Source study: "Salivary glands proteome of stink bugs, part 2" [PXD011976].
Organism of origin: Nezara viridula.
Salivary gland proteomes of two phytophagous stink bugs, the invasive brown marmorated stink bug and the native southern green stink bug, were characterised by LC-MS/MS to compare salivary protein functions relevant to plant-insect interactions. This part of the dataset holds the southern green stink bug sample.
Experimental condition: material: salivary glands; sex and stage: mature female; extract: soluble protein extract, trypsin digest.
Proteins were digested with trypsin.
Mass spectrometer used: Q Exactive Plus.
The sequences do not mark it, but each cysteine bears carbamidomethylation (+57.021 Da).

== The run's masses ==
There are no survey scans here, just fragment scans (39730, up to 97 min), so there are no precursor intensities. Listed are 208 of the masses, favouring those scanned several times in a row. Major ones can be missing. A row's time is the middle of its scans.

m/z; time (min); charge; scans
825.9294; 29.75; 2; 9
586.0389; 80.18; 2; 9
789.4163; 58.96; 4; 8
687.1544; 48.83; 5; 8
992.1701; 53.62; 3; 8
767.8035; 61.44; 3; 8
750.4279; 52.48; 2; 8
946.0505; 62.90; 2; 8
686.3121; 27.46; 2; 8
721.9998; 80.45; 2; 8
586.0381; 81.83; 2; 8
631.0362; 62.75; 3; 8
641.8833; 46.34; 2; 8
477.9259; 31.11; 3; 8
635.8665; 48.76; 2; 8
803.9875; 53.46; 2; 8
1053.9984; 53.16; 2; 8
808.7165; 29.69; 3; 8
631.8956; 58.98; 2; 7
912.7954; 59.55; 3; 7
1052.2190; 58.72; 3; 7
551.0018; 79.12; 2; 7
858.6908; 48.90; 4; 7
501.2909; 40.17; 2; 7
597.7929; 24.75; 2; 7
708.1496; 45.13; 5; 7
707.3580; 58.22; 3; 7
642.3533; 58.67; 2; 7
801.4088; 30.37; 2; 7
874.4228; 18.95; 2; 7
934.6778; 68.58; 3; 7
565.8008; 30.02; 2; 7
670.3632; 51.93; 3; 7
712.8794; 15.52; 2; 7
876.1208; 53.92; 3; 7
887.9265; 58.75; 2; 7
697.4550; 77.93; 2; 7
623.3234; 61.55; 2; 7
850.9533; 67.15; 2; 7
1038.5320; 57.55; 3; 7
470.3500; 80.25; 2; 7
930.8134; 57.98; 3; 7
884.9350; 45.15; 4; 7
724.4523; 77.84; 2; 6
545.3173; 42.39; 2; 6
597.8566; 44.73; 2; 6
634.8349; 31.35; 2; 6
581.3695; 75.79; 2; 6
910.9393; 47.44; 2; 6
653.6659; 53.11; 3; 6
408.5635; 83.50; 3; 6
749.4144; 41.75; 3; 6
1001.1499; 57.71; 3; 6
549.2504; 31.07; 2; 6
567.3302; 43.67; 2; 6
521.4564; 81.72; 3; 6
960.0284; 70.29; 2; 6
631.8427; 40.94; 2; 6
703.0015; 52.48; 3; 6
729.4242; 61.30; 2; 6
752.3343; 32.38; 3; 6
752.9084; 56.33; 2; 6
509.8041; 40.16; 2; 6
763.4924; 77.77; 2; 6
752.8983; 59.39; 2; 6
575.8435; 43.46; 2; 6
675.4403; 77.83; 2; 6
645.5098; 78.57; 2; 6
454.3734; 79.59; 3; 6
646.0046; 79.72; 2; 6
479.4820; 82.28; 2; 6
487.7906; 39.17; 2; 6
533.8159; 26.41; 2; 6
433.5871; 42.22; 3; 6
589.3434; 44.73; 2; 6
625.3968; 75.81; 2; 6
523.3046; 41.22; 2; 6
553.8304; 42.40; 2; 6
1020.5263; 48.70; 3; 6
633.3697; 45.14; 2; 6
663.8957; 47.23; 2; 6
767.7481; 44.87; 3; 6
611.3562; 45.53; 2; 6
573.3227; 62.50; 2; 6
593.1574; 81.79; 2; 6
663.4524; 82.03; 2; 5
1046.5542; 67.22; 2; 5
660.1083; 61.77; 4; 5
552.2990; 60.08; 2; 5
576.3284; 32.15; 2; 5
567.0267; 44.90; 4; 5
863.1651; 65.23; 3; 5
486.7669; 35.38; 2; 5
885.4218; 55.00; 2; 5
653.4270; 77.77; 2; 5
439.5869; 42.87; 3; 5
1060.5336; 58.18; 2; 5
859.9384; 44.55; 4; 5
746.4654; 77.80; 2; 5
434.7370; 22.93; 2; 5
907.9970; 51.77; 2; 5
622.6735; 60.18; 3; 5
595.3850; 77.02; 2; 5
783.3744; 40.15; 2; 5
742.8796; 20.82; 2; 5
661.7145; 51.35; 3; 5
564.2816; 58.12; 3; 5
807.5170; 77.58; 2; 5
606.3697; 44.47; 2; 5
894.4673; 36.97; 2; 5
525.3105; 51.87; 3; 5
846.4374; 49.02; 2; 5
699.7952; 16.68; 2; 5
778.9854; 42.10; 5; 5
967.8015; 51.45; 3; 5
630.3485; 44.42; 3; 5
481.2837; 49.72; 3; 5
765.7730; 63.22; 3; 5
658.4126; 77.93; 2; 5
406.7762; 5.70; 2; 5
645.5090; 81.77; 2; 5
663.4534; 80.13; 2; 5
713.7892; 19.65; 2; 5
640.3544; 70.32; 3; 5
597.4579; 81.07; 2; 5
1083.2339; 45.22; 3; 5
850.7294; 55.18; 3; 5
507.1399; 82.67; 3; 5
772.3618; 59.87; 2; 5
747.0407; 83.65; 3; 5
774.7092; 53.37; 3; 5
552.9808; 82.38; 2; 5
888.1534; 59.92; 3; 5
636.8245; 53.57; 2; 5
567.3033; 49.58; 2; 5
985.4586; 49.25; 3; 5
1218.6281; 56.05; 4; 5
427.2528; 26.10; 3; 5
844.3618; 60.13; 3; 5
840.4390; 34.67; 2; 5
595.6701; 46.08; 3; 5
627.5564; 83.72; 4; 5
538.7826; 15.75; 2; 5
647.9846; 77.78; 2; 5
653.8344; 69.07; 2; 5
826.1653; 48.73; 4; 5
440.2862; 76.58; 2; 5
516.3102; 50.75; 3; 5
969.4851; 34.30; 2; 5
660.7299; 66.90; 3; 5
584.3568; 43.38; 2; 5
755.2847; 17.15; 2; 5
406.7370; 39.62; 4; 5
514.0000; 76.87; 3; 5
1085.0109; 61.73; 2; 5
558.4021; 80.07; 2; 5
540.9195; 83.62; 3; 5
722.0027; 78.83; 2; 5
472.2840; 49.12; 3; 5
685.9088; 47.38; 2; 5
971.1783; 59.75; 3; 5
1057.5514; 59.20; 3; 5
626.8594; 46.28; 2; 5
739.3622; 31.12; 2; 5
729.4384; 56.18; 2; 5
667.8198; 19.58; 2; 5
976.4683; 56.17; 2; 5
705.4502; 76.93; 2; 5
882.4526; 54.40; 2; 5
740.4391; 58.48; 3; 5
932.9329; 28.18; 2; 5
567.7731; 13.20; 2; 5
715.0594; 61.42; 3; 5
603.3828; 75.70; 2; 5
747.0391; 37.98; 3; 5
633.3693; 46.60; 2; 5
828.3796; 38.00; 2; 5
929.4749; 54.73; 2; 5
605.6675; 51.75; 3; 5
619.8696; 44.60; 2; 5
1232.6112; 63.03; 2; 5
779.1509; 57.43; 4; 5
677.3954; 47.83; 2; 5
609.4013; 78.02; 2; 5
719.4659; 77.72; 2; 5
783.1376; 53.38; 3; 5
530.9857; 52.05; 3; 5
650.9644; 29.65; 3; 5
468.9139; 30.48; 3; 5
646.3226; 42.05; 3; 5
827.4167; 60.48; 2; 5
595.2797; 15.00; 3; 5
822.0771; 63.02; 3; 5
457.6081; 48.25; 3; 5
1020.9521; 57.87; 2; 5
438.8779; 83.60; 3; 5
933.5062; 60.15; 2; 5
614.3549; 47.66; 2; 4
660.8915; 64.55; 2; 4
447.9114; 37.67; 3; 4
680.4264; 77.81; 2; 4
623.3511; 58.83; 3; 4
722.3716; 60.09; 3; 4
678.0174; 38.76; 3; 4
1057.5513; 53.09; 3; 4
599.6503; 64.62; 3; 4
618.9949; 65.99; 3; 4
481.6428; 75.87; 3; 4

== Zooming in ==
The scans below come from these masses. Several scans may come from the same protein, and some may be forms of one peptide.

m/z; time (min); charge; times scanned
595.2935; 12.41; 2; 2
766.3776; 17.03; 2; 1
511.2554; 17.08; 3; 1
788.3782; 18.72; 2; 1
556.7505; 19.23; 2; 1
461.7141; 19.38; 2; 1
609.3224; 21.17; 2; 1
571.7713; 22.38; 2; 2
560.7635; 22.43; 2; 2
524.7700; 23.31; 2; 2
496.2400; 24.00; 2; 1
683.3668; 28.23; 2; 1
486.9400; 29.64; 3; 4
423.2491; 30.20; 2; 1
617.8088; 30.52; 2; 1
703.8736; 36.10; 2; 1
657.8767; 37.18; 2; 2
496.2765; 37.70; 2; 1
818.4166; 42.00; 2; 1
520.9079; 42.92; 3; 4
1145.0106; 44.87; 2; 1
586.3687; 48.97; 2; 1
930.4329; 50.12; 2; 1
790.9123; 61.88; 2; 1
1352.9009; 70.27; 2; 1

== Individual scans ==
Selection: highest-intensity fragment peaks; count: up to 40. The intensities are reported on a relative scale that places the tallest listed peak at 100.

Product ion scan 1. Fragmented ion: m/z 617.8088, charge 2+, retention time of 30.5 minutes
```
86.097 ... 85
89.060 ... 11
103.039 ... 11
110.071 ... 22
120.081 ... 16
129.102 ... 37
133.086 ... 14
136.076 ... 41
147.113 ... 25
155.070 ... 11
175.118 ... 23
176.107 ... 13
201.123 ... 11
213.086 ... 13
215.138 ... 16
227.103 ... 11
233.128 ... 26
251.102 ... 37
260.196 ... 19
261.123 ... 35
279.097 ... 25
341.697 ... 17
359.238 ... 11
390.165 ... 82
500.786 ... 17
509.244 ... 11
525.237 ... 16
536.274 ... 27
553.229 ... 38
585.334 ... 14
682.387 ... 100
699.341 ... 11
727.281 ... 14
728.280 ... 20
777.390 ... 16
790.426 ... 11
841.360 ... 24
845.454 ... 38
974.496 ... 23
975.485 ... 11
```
Top hit: unassigned

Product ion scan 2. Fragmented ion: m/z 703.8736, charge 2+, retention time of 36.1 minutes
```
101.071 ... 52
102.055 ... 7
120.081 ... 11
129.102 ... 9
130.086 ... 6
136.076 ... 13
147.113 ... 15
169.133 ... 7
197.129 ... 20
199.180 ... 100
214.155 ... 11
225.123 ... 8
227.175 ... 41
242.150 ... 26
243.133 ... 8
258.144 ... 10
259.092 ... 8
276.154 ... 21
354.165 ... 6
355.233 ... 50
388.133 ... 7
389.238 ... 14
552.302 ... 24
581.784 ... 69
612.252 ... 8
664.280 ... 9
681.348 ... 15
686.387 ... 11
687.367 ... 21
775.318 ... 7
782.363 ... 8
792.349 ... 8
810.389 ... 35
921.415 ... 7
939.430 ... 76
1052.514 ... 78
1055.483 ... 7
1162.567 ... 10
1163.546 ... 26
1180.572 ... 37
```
Top hit: LLQIEEEYIEK
Estimated confidence: high, 99%
Protein: T-complex protein 1 subunit gamma (NEZAVI_LOCUS3609, A0A9P0EA35)
Peak labels: imm(Q) 101.071 | imm(E) 102.055 | y1-H2O 129.102 | y1-NH3 130.086 | imm(Y) 136.076 | y1 147.113 | a2 199.180 | internal LQ-CO 214.155 | internal IE-H2O 225.123 | b2 227.175 | internal LQ 242.150 | internal IE 243.133 | y2-H2O 258.144 | internal EE 259.092 | y2 276.154 | b3 355.233 | internal EEE 388.133 | y3 389.238 | y4 552.302 | y9-H2O++ 581.784 | y5 681.348 | y6 810.389 | y7-H2O 921.415 | y7 939.430 | y8 1052.514 | y9-H2O 1162.567 | y9-NH3 1163.546 | y9 1180.572

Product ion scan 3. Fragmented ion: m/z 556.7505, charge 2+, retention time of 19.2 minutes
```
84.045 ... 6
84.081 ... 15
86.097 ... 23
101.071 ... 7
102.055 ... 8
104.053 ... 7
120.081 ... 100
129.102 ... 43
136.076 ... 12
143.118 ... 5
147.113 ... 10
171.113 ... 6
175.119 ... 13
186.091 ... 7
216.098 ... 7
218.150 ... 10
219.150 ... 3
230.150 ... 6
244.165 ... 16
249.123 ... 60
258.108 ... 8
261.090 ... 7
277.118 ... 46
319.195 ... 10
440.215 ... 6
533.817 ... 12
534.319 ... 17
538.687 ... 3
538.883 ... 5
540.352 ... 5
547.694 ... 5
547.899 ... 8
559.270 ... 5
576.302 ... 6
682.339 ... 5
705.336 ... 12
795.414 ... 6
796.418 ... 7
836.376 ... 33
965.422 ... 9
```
Top hit: FEMEQETKA
Estimated confidence: high, 99%
Protein: Uncharacterized protein (NEZAVI_LOCUS12080, A0A9P0HK42)
Peak labels: imm(E-H2O) 84.045 | imm(K-NH3) 84.081 | imm(Q) 101.071 | imm(E) 102.055 | imm(M) 104.053 | imm(F) 120.081 | y2 218.150 | internal TK 230.150 | a2 249.123 | internal EQ 258.108 | internal EM 261.090 | b2 277.118 | y3 319.195 | y5-NH3 559.270 | y5 576.302 | y6 705.336 | y7 836.376 | y8 965.422

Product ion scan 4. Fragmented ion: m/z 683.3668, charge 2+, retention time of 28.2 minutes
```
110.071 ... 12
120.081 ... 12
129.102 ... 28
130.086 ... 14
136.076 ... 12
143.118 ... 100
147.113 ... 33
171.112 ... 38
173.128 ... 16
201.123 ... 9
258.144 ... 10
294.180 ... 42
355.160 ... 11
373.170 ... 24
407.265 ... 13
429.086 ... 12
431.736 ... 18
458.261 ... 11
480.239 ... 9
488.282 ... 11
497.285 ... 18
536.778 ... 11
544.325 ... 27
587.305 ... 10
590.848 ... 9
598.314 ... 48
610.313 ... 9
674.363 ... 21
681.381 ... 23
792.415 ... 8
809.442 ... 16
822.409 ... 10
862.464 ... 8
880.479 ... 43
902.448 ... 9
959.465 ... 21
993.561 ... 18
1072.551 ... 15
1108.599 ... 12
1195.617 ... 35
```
Top hit: GISDLAQHHLFK
Estimated confidence: high, 99%
Protein: T-complex protein 1 subunit gamma (NEZAVI_LOCUS3609, A0A9P0EA35)
Peak labels: imm(H) 110.071 | imm(F) 120.081 | y1-H2O 129.102 | y1-NH3 130.086 | a2 143.118 | y1 147.113 | b2 171.112 | internal IS-CO 173.128 | internal IS 201.123 | b3 258.144 | y2 294.180 | b4-H2O 355.160 | b4 373.170 | y3 407.265 | b9++ 480.239 | y8++ 497.285 | b10++ 536.778 | y4 544.325 | y10++ 598.314 | b11++ 610.313 | precursor-H2O++ 674.363 | y5 681.381 | y6-NH3 792.415 | y6 809.442 | b8 822.409 | y7 880.479 | b9 959.465 | y8 993.561 | b10 1072.551 | y9 1108.599 | y10 1195.617

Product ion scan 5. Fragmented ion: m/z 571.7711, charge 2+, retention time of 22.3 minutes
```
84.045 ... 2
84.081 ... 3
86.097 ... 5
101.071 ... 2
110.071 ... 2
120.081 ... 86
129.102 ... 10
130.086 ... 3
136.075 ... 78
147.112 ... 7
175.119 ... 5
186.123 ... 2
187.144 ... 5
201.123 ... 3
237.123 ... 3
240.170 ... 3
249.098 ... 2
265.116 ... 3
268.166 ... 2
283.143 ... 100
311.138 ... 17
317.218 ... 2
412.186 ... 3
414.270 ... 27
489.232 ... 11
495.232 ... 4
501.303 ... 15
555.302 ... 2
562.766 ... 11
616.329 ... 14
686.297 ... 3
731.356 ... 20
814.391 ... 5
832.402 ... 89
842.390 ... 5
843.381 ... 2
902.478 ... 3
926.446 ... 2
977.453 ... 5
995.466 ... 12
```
Top hit: FYTDDSPGIK
Estimated confidence: high, 99%
Protein: Protein transport protein Sec61 subunit beta (NEZAVI_LOCUS44, A0A9P0GUI5)
Peak labels: imm(K-NH3) 84.081 | imm(L/I) 86.097 | imm(F) 120.081 | y1-H2O 129.102 | y1-NH3 130.086 | imm(Y) 136.075 | y1 147.112 | internal YT-CO 237.123 | internal YT 265.116 | internal PGI 268.166 | a2 283.143 | b2 311.138 | y3 317.218 | b3 412.186 | y4 414.270 | y9-H2O++ 489.232 | y5 501.303 | precursor-H2O++ 562.766 | y6 616.329 | y7 731.356 | y8-H2O 814.391 | y8 832.402 | y9-H2O 977.453 | y9 995.466

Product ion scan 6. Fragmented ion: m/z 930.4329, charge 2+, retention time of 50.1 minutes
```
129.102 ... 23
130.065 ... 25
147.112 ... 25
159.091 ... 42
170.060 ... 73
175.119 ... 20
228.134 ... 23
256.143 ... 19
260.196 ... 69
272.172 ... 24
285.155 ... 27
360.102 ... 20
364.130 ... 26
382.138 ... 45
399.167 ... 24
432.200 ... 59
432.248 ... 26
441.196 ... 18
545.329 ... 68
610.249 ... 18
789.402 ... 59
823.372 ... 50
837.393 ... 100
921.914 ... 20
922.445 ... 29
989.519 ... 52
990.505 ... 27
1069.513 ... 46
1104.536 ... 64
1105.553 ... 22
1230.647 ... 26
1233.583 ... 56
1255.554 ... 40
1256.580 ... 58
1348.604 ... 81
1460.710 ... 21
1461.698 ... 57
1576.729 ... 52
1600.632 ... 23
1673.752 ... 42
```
Top hit: WPDIDEDSIEDLGDLK
Estimated confidence: high, 99%
Protein: Density-regulated protein (NEZAVI_LOCUS6984, A0A9P0H7X0)
Peak labels: y1-H2O 129.102 | y1 147.112 | imm(W) 159.091 | a2 256.143 | y2 260.196 | internal DED 360.102 | b3 399.167 | y4 432.248 | internal PDID 441.196 | y5 545.329 | y7 789.402 | y15++ 837.393 | precursor-NH3++ 921.914 | y9 989.519 | y10 1104.536 | y11 1233.583 | y12 1348.604 | y13 1461.698 | y14 1576.729 | y15 1673.752

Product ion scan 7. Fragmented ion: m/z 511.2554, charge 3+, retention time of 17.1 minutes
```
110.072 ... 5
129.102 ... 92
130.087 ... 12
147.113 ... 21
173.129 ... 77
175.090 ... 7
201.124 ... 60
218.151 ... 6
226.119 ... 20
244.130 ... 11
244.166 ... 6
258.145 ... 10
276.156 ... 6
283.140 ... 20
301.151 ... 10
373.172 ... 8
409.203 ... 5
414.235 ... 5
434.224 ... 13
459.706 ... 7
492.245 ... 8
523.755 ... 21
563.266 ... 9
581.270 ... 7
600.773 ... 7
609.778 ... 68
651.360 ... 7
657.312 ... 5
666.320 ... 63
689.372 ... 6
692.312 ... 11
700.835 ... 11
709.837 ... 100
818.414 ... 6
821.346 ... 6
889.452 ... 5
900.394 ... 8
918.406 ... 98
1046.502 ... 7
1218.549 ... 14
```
Top hit: ISIGDKPEEEGTEK
Estimated confidence: high, 99%
Protein: Density-regulated protein (NEZAVI_LOCUS6984, A0A9P0H7X0)
Peak labels: y1-H2O 129.102 | y1-NH3 130.087 | y1 147.113 | a2 173.129 | b2 201.124 | internal DK 244.130 | y2-H2O 258.145 | y2 276.156 | internal GDK 301.151 | internal SIGD 373.172 | internal IGDK 414.235 | y4 434.224 | y8++ 459.706 | y9++ 523.755 | y5 563.266 | y10++ 581.270 | y11-H2O++ 600.773 | y11++ 609.778 | y12-H2O++ 657.312 | y12++ 666.320 | y6 692.312 | y13-H2O++ 700.835 | y13++ 709.837 | y7 821.346 | y8-H2O 900.394 | y8 918.406 | y9 1046.502 | y11 1218.549

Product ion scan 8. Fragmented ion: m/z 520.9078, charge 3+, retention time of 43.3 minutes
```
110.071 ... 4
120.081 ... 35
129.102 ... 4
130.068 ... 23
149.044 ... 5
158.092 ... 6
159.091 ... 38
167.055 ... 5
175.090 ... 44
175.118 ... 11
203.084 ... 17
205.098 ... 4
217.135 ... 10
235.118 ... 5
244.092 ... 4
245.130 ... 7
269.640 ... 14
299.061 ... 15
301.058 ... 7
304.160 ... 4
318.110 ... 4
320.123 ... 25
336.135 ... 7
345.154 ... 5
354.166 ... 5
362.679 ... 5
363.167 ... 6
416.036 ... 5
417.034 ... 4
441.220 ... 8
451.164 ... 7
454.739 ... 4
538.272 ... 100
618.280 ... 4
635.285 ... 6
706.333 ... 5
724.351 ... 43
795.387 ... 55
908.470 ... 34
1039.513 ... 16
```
Top hit: not identified

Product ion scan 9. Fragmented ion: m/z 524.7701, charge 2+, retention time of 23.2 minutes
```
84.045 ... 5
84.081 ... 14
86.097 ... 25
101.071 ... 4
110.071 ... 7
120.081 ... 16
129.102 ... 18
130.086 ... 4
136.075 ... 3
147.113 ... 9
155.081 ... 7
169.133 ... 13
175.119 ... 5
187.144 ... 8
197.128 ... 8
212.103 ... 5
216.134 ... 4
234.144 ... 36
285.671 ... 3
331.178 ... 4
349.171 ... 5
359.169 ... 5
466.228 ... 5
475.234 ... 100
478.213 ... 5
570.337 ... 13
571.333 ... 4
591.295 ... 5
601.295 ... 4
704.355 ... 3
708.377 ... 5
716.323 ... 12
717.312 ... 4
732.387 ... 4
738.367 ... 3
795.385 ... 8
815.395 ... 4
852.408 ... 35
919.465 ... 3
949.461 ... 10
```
Top hit: VPGGFIEDSK
Estimated confidence: high, 99%
Protein: T-complex protein 1 subunit gamma (NEZAVI_LOCUS3609, A0A9P0EA35)
Peak labels: imm(E-H2O) 84.045 | imm(K-NH3) 84.081 | imm(L/I) 86.097 | imm(F) 120.081 | y1-H2O 129.102 | y1-NH3 130.086 | y1 147.113 | internal PG 155.081 | a2 169.133 | b2 197.128 | internal PGG 212.103 | y2-H2O 216.134 | y2 234.144 | y3 349.171 | internal PGGF 359.169 | y9-H2O++ 466.228 | y9++ 475.234 | y4 478.213 | y5 591.295 | internal PGGFIE 601.295 | y6 738.367 | y7 795.385 | b8 815.395 | y8 852.408 | y9 949.461

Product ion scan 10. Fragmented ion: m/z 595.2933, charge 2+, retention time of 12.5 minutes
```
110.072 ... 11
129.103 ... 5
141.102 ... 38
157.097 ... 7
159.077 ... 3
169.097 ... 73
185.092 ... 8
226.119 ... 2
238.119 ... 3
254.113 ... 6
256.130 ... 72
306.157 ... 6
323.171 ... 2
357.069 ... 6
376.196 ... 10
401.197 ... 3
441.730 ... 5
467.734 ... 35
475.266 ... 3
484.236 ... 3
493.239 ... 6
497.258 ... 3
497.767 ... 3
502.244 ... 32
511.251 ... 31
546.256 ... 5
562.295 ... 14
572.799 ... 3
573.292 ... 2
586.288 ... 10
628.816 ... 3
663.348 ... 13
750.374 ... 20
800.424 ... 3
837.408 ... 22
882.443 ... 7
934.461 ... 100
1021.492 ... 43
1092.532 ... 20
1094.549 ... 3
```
Top hit: PASPSSTSVGGSR
Estimated confidence: high, 99%
Protein: Protein transport protein Sec61 subunit beta (NEZAVI_LOCUS44, A0A9P0GUI5)
Peak labels: internal VG-CO 129.103 | a2 141.102 | internal VG 157.097 | internal AS 159.077 | b2 169.097 | internal SP 185.092 | b3-H2O 238.119 | b3 256.130 | y7-H2O++ 323.171 | y4 376.196 | y10++ 467.734 | y5 475.266 | y11-H2O++ 502.244 | y11++ 511.251 | y6 562.295 | precursor-H2O++ 586.288 | y7 663.348 | y8 750.374 | y9 837.408 | y10 934.461 | y11 1021.492 | y12 1092.532

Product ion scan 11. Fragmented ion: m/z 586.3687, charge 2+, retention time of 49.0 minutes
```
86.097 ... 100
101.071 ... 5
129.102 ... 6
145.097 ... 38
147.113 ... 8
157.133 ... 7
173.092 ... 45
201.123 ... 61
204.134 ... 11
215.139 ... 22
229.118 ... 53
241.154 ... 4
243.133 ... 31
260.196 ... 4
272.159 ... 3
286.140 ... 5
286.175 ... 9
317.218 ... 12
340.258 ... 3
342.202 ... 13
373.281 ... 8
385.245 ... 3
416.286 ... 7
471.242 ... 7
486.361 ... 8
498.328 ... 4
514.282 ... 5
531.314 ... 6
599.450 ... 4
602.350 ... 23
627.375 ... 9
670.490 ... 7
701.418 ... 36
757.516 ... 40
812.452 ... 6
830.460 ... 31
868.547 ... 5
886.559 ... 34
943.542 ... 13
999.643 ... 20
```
Top hit: TAIESAILLLK
Estimated confidence: high, 99%
Protein: T-complex protein 1 subunit gamma (NEZAVI_LOCUS3609, A0A9P0EA35)
Peak labels: imm(L/I) 86.097 | y1-H2O 129.102 | a2 145.097 | y1 147.113 | b2 173.092 | internal IE-CO 215.139 | internal IE 243.133 | y2 260.196 | internal SAI 272.159 | b3 286.175 | internal ILL 340.258 | y3 373.281 | internal SAIL 385.245 | y4 486.361 | y5 599.450 | y6 670.490 | y7 757.516 | y8-H2O 868.547 | y8 886.559 | y9 999.643
Apparently also in the isolation window: DLLEVADVLGK, charge 2, m/z 586.33; its peaks: y2 204.134 | b2 229.118 | y3 317.218 | b3 342.202 | y4 416.286 | b4 471.242 | y5 531.314 | y6 602.350 | y7 701.418 | y8 830.460 | y9 943.542

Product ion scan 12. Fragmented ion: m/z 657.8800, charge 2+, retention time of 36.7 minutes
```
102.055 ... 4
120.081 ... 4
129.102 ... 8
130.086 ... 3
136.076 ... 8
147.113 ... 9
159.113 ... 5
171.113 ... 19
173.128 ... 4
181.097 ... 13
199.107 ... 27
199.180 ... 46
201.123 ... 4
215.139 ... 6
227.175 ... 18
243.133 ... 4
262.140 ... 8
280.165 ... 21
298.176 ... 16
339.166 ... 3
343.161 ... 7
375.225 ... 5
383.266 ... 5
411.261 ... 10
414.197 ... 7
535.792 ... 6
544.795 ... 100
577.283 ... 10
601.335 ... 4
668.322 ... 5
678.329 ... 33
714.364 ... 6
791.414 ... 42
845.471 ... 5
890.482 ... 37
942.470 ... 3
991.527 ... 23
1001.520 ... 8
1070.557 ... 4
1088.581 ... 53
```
Top hit: ILPDISTSLDLK
Estimated confidence: fairly high, 85%
Close rivals: other, very low, 15%
Protein: T-complex protein 1 subunit gamma (NEZAVI_LOCUS3609, A0A9P0EA35)
Peak labels: y1-H2O 129.102 | y1-NH3 130.086 | y1 147.113 | internal IS-CO 173.128 | a2 199.180 | internal IS 201.123 | b2 227.175 | y3 375.225 | y10-H2O++ 535.792 | y10++ 544.795 | y11++ 601.335 | y9 991.527 | y10 1088.581

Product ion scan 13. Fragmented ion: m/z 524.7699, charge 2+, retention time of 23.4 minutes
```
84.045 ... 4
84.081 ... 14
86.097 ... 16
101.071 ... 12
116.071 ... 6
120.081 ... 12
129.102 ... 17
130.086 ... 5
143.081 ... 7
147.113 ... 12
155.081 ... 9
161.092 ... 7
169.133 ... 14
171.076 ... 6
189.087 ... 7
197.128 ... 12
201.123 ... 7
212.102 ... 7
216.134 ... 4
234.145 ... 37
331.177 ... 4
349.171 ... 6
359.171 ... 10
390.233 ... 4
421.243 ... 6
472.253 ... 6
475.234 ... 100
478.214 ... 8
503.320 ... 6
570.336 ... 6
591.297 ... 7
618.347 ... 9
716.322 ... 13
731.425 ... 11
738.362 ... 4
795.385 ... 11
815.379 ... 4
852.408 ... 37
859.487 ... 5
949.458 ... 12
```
The same precursor as scan 9 and at about the same time. Recurring here: scan 9's y3, y4, y5, y6, y7, y8, y9 and y9++.
Top hit: VPGGFIEDSK
Estimated confidence: high, 99%
Protein: T-complex protein 1 subunit gamma (NEZAVI_LOCUS3609, A0A9P0EA35)
Peak labels: imm(E-H2O) 84.045 | imm(K-NH3) 84.081 | imm(L/I) 86.097 | imm(F) 120.081 | y1-H2O 129.102 | y1-NH3 130.086 | y1 147.113 | internal PG 155.081 | a2 169.133 | b2 197.128 | internal PGG 212.102 | y2-H2O 216.134 | y2 234.145 | y3 349.171 | internal PGGF 359.171 | internal PGGFI 472.253 | y9++ 475.234 | y4 478.214 | y5 591.297 | y6 738.362 | y7 795.385 | y8 852.408 | y9 949.458

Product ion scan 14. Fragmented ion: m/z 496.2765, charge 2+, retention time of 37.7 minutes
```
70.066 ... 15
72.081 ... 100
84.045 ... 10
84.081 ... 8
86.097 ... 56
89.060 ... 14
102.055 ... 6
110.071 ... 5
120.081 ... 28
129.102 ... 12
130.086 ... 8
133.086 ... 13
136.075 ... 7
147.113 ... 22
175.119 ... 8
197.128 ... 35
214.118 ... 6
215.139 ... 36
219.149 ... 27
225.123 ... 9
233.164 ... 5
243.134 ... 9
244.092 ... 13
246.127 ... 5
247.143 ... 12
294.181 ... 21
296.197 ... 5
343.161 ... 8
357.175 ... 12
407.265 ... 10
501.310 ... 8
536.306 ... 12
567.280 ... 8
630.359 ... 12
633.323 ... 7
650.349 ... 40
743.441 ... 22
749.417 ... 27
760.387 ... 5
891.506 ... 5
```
Top hit: TEPKIEFK
Estimated confidence: low, 60%
Close rivals: other, low, 40%
Protein: ARID domain-containing protein (NEZAVI_LOCUS4220, A0A9P0H402), if the peptide is right
Peak labels: imm(P) 70.066 | imm(E-H2O) 84.045 | imm(K-NH3) 84.081 | imm(L/I) 86.097 | imm(E) 102.055 | imm(F) 120.081 | y1-H2O 129.102 | y1-NH3 130.086 | y1 147.113 | y2 294.181 | y4 536.306 | y6-H2O 743.441

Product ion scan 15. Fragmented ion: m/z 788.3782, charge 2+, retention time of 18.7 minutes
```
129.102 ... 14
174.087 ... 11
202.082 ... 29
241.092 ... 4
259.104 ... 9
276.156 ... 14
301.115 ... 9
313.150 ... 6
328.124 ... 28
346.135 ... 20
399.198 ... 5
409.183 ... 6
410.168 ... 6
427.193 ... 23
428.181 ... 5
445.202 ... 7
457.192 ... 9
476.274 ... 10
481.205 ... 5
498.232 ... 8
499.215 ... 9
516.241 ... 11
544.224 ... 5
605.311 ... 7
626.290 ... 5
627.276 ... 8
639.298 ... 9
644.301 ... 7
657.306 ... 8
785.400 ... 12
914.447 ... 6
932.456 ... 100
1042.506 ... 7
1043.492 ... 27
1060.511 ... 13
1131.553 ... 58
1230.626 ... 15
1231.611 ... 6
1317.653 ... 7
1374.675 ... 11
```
Top hit: NSGSVAQPTEESLKE
Estimated confidence: high, 99%
Protein: T-complex protein 1 subunit gamma (NEZAVI_LOCUS3609, A0A9P0EA35)
Peak labels: a2 174.087 | b2 202.082 | b3-H2O 241.092 | b3 259.104 | y2 276.156 | b4-H2O 328.124 | b4 346.135 | b5-H2O 427.193 | b5-NH3 428.181 | b5 445.202 | internal PTEE 457.192 | y4 476.274 | b6-H2O 498.232 | b6-NH3 499.215 | b6 516.241 | internal PTEES 544.224 | y5 605.311 | b7-H2O 626.290 | b7-NH3 627.276 | b7 644.301 | internal PTEESL 657.306 | y8-H2O 914.447 | y8 932.456 | y9-H2O 1042.506 | y9-NH3 1043.492 | y9 1060.511 | y10 1131.553 | y11 1230.626 | y12 1317.653 | y13 1374.675

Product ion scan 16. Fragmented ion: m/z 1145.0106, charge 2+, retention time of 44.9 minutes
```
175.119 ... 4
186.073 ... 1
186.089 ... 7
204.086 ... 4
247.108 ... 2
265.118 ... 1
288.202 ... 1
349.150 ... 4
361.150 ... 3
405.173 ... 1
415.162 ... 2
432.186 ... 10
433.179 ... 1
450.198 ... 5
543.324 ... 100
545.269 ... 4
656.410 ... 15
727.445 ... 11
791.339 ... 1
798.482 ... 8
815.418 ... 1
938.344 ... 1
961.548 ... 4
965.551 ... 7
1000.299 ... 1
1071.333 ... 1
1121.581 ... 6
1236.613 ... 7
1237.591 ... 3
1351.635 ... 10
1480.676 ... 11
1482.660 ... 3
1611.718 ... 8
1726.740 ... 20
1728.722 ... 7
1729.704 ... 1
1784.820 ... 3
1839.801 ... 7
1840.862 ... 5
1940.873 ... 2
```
Top hit: ANYTIDMEDDCYAAIPSALR
Estimated confidence: high, 99%
Protein: T-complex protein 1 subunit gamma (NEZAVI_LOCUS3609, A0A9P0EA35)
Peak labels: y1 175.119 | b2 186.089 | internal YT-H2O 247.108 | internal YT 265.118 | y2 288.202 | b3 349.150 | b4-H2O 432.186 | b4 450.198 | y5 543.324 | b5-H2O 545.269 | y6 656.410 | y7 727.445 | b7-H2O 791.339 | y8 798.482 | y9 961.548 | y10 1121.581 | y11 1236.613 | y12 1351.635 | y13 1480.676 | y14 1611.718 | y15 1726.740 | y17 1940.873

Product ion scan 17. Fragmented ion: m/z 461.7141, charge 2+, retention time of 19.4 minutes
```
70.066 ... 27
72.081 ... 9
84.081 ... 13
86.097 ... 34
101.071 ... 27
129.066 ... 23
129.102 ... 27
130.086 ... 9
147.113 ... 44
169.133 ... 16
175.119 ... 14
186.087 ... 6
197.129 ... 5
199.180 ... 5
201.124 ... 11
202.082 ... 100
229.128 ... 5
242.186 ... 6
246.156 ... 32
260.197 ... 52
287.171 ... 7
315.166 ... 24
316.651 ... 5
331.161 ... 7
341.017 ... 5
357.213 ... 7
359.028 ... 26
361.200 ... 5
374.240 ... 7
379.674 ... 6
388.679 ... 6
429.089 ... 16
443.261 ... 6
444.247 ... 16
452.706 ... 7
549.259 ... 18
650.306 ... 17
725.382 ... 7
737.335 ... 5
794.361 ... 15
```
Top hit: GAGSTGMWR
Estimated confidence: high, 99%
Protein: Protein transport protein Sec61 subunit beta (NEZAVI_LOCUS44, A0A9P0GUI5)
Peak labels: a2 101.071 | b2 129.066 | y1 175.119 | b3 186.087 | y5-H2O++ 316.651 | y2 361.200 | y7-H2O++ 388.679 | precursor-H2O++ 452.706 | y4 549.259 | y5 650.306 | y6 737.335 | y7 794.361

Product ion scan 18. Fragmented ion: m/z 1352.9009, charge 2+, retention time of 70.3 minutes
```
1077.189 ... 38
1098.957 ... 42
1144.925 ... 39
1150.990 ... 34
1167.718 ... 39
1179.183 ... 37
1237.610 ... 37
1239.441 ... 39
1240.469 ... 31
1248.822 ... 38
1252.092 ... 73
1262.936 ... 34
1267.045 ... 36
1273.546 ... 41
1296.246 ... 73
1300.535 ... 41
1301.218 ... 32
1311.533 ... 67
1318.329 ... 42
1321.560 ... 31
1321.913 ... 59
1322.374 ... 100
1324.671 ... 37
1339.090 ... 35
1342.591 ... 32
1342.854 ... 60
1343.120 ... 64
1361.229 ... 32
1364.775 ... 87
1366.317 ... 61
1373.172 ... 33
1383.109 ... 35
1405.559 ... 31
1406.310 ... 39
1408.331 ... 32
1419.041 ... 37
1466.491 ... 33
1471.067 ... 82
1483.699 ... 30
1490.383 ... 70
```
Top hit: unknown

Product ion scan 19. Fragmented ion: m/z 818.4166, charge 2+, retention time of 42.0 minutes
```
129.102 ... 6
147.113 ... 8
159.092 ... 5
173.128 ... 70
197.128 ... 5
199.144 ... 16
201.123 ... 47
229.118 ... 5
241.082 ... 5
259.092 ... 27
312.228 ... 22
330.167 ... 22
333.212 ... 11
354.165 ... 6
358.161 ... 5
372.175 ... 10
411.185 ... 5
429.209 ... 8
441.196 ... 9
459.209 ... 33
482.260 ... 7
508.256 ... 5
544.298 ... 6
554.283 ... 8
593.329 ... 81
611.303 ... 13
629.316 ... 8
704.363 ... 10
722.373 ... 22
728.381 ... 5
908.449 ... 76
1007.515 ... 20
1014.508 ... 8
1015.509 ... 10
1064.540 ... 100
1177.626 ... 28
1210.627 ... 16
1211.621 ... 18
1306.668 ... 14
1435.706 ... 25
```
Top hit: TVEELGVWEPYSVK
Estimated confidence: high, 99%
Protein: T-complex protein 1 subunit gamma (NEZAVI_LOCUS3609, A0A9P0EA35)
Peak labels: y1-H2O 129.102 | y1 147.113 | imm(W) 159.092 | a2 173.128 | b2 201.123 | internal VE 229.118 | internal EE-H2O 241.082 | internal EE 259.092 | b3 330.167 | y3 333.212 | internal EEL-H2O 354.165 | internal VEE 358.161 | internal EEL 372.175 | b4-H2O 441.196 | b4 459.209 | b5-H2O 554.283 | y5 593.329 | b6-H2O 611.303 | b6 629.316 | y6-H2O 704.363 | y6 722.373 | b7 728.381 | y7 908.449 | y8 1007.515 | y9 1064.540 | y10 1177.626 | y11 1306.668 | y12 1435.706

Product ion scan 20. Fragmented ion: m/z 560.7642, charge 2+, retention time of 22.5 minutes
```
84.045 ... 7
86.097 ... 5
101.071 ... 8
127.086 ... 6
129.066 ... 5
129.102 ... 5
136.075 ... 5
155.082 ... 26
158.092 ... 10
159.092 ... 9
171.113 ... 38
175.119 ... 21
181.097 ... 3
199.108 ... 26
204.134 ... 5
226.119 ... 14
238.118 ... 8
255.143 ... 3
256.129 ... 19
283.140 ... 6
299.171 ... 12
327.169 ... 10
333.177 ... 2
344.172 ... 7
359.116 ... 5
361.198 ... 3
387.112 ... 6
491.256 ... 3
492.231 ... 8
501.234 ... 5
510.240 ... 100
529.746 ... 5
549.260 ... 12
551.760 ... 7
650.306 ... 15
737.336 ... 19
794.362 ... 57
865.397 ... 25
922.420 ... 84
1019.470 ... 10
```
Against scan 17, the neutral mass is about 198.10 Da heavier. Recurring here: scan 17's y1, y2, y4, y5, y6 and y7. Moved by the same mass: that scan's b2 to 327.169 (b4 here).
Top hit: TPGAGSTGMWR
Estimated confidence: high, 99%
Protein: Protein transport protein Sec61 subunit beta (NEZAVI_LOCUS44, A0A9P0GUI5)
Peak labels: internal GA-CO 101.071 | internal PG-CO 127.086 | internal GA 129.066 | internal PG 155.082 | y1-NH3 158.092 | imm(W) 159.092 | a2 171.113 | y1 175.119 | b2-H2O 181.097 | b2 199.108 | internal PGA 226.119 | b3-H2O 238.118 | b3 256.129 | internal PGAG 283.140 | a4 299.171 | b4 327.169 | y2-NH3 344.172 | y2 361.198 | y10-H2O++ 501.234 | y10++ 510.240 | y4 549.260 | precursor-H2O++ 551.760 | y5 650.306 | y6 737.336 | y7 794.362 | y8 865.397 | y9 922.420 | y10 1019.470

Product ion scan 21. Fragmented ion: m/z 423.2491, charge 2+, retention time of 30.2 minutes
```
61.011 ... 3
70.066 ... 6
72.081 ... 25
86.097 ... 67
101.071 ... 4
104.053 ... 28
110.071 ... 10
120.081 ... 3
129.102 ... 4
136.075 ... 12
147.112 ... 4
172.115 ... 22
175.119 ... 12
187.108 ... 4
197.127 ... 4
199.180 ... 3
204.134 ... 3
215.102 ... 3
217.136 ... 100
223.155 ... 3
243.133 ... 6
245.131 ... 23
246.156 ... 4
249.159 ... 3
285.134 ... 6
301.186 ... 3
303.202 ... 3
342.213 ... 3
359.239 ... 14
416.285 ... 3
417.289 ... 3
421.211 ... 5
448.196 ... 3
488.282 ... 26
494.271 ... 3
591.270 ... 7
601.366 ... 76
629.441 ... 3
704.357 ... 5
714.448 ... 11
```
Top hit: MIIEIAR
Estimated confidence: high, 99%
Protein: T-complex protein 1 subunit gamma (NEZAVI_LOCUS3609, A0A9P0EA35)
Peak labels: imm(L/I) 86.097 | imm(M) 104.053 | y1 175.119 | a2 217.136 | internal IE 243.133 | b2 245.131 | y2 246.156 | y5++ 301.186 | y3-NH3 342.213 | y3 359.239 | y4 488.282 | y5 601.366 | y6 714.448

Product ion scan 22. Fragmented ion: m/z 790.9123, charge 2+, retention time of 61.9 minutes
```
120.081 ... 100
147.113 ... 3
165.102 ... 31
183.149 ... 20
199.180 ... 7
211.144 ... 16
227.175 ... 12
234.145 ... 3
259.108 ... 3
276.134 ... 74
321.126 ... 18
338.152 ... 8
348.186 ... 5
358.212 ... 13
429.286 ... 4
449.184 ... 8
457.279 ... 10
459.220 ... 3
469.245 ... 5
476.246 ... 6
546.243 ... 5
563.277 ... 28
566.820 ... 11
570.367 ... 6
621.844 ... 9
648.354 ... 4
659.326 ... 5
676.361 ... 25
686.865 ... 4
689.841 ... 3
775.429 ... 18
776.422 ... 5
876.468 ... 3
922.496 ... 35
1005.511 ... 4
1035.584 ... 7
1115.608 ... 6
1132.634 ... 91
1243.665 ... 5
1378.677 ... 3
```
Top hit: [+42.0106]-MFQPIFVLSQNSK
Estimated confidence: high, 99%
Protein: T-complex protein 1 subunit gamma (NEZAVI_LOCUS3609, A0A9P0EA35)
Peak labels: imm(F) 120.081 | y1 147.113 | internal PI-CO 183.149 | internal PI 211.144 | y2 234.145 | internal FQ 276.134 | b2 321.126 | y3 348.186 | internal PIF 358.212 | b3 449.184 | internal PIFV 457.279 | y4-NH3 459.220 | y4 476.246 | b4 546.243 | y5 563.277 | y10++ 566.820 | internal PIFVL 570.367 | y11-H2O++ 621.844 | b5 659.326 | y6 676.361 | y7 775.429 | y8 922.496 | y9 1035.584 | y10-NH3 1115.608 | y10 1132.634 | y11-NH3 1243.665
Apparently also in the isolation window: LIVPIIENTPFEEDLTESLAK, charge 3, m/z 791.10; its peaks: b2 227.175 | y6 648.354 | y8 876.468 | y9 1005.511 | y12 1378.677

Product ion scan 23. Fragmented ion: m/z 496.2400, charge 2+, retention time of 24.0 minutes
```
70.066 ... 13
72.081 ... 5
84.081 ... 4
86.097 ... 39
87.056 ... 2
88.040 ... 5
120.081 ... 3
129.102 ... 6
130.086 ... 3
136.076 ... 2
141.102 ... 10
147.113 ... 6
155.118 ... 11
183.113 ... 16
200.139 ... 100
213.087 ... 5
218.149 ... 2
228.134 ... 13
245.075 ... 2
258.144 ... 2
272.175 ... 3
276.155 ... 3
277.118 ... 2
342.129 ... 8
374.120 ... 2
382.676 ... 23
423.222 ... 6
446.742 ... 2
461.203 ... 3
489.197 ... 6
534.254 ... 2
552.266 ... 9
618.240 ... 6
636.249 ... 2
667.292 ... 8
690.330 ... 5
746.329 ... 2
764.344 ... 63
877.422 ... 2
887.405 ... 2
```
Top hit: NLPDEFEK
Estimated confidence: high, 99%
Protein: Density-regulated protein (NEZAVI_LOCUS6984, A0A9P0H7X0)
Peak labels: imm(P) 70.066 | imm(K-NH3) 84.081 | imm(L/I) 86.097 | a1 87.056 | imm(D) 88.040 | imm(F) 120.081 | y1-H2O 129.102 | y1-NH3 130.086 | y1 147.113 | a2 200.139 | internal PD 213.087 | b2 228.134 | internal DE 245.075 | y2-H2O 258.144 | y2 276.155 | internal EF 277.118 | internal PDE 342.129 | y6++ 382.676 | y3 423.222 | internal PDEF 489.197 | y4-H2O 534.254 | y4 552.266 | internal PDEFE 618.240 | y5 667.292 | y6-H2O 746.329 | y6 764.344 | y7 877.422

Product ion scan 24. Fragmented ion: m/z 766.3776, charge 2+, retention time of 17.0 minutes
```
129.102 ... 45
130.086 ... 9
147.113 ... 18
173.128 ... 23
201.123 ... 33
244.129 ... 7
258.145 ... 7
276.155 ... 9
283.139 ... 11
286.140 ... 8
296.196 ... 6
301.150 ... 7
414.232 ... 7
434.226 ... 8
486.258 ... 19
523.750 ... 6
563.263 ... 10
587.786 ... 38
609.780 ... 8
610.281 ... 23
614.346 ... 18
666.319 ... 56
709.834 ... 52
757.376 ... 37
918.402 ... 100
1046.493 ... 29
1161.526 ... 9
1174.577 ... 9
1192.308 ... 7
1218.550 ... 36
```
The same neutral mass as scan 7, at another charge and at about the same time. Recurring here: scan 7's y5, y8, y9, y9++, y11, y11++, y12++ and y13++.
Top hit: ISIGDKPEEEGTEK
Estimated confidence: high, 99%
Protein: Density-regulated protein (NEZAVI_LOCUS6984, A0A9P0H7X0)
Peak labels: y1-H2O 129.102 | y1-NH3 130.086 | y1 147.113 | a2 173.128 | b2 201.123 | internal DK 244.129 | y2-H2O 258.145 | y2 276.155 | internal IGD 286.140 | b3-H2O 296.196 | internal GDK 301.150 | internal IGDK 414.232 | y4 434.226 | b5 486.258 | y9++ 523.750 | y5 563.263 | y11++ 609.780 | b6 614.346 | y12++ 666.319 | y13++ 709.834 | precursor-H2O++ 757.376 | y8 918.402 | y9 1046.493 | y10 1161.526 | y11 1218.550

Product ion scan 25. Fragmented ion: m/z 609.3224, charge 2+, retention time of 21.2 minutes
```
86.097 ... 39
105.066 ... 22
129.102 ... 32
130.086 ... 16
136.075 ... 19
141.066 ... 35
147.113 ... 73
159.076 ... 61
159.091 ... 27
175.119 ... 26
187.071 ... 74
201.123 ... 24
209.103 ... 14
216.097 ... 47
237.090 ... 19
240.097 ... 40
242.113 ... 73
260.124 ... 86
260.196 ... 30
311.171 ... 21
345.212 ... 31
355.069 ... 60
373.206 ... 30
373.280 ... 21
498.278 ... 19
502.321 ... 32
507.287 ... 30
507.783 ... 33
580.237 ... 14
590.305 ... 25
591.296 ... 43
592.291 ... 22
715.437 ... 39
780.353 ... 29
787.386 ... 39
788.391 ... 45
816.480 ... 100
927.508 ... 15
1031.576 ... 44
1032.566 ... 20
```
Top hit: GESQTNVEIIK
Estimated confidence: high, 99%
Protein: T-complex protein 1 subunit gamma (NEZAVI_LOCUS3609, A0A9P0EA35)
Peak labels: imm(L/I) 86.097 | y1-H2O 129.102 | y1-NH3 130.086 | y1 147.113 | a2 159.076 | b2 187.071 | internal SQ 216.097 | y2 260.196 | y3 373.280 | y4 502.321 | y9-H2O++ 507.287 | y9-NH3++ 507.783 | y6 715.437 | y7 816.480 | y8-NH3 927.508 | y9 1031.576

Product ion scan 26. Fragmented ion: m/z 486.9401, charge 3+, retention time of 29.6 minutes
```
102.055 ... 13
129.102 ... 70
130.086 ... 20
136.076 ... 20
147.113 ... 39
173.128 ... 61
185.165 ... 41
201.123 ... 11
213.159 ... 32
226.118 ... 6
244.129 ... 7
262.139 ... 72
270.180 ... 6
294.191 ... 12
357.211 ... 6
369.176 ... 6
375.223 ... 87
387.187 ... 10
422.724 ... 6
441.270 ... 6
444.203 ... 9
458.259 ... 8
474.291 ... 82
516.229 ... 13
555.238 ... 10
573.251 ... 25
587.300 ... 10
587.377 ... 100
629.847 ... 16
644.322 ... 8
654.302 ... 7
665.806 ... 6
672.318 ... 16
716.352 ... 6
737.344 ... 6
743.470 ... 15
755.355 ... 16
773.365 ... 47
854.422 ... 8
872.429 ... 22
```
Top hit: none found

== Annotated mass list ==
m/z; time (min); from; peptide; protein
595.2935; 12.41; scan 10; PASPSSTSVGGSR; Protein transport protein Sec61 subunit beta (A0A9P0GUI5)
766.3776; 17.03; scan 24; ISIGDKPEEEGTEK; Density-regulated protein (A0A9P0H7X0)
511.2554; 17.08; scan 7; ISIGDKPEEEGTEK; Density-regulated protein (A0A9P0H7X0)
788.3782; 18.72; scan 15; NSGSVAQPTEESLKE; T-complex protein 1 subunit gamma (A0A9P0EA35)
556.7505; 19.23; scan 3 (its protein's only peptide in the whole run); FEMEQETKA; Uncharacterized protein (A0A9P0HK42) (rests on one peptide)
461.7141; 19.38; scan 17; GAGSTGMWR; Protein transport protein Sec61 subunit beta (A0A9P0GUI5)
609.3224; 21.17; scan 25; GESQTNVEIIK; T-complex protein 1 subunit gamma (A0A9P0EA35)
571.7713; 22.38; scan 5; FYTDDSPGIK; Protein transport protein Sec61 subunit beta (A0A9P0GUI5)
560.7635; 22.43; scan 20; TPGAGSTGMWR; Protein transport protein Sec61 subunit beta (A0A9P0GUI5)
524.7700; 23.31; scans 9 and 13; VPGGFIEDSK; T-complex protein 1 subunit gamma (A0A9P0EA35)
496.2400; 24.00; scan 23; NLPDEFEK; Density-regulated protein (A0A9P0H7X0)
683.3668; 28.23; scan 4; GISDLAQHHLFK; T-complex protein 1 subunit gamma (A0A9P0EA35)
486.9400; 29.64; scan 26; no label; -
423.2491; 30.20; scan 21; MIIEIAR; T-complex protein 1 subunit gamma (A0A9P0EA35)
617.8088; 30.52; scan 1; no label; -
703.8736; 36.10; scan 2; LLQIEEEYIEK; T-complex protein 1 subunit gamma (A0A9P0EA35)
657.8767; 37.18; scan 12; ILPDISTSLDLK; T-complex protein 1 subunit gamma (A0A9P0EA35)
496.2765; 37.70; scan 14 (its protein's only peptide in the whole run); TEPKIEFK (uncertain); ARID domain-containing protein (A0A9P0H402), if the peptide is right (rests on one peptide)
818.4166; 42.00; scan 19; TVEELGVWEPYSVK; T-complex protein 1 subunit gamma (A0A9P0EA35)
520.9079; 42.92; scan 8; no label; -
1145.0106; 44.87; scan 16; ANYTIDMEDDCYAAIPSALR; T-complex protein 1 subunit gamma (A0A9P0EA35)
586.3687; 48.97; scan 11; TAIESAILLLK; T-complex protein 1 subunit gamma (A0A9P0EA35)
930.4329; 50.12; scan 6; WPDIDEDSIEDLGDLK; Density-regulated protein (A0A9P0H7X0)
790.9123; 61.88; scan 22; [+42.0106]-MFQPIFVLSQNSK; T-complex protein 1 subunit gamma (A0A9P0EA35)
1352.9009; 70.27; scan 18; no label; -

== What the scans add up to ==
- Scans 2, 4, 9, 11, 12, 13, 15, 16, 19, 21, 22 and 25: 11 peptides of T-complex protein 1 subunit gamma (NEZAVI_LOCUS3609, A0A9P0EA35). These scans cover residues 1-13, 77-83, 133-144, 199-208, 245-255, 262-272, 290-301, 420-439, 481-494, 500-510 and 526-540 of its 540 residues.
- Scans 5, 10, 17 and 20: 4 peptides of Protein transport protein Sec61 subunit beta (NEZAVI_LOCUS44, A0A9P0GUI5). These scans cover residues 2-14 and 46-66 of its 95 residues.
- Scans 6, 7, 23 and 24: 3 peptides of Density-regulated protein (NEZAVI_LOCUS6984, A0A9P0H7X0). These scans cover residues 39-60 and 152-167 of its 168 residues.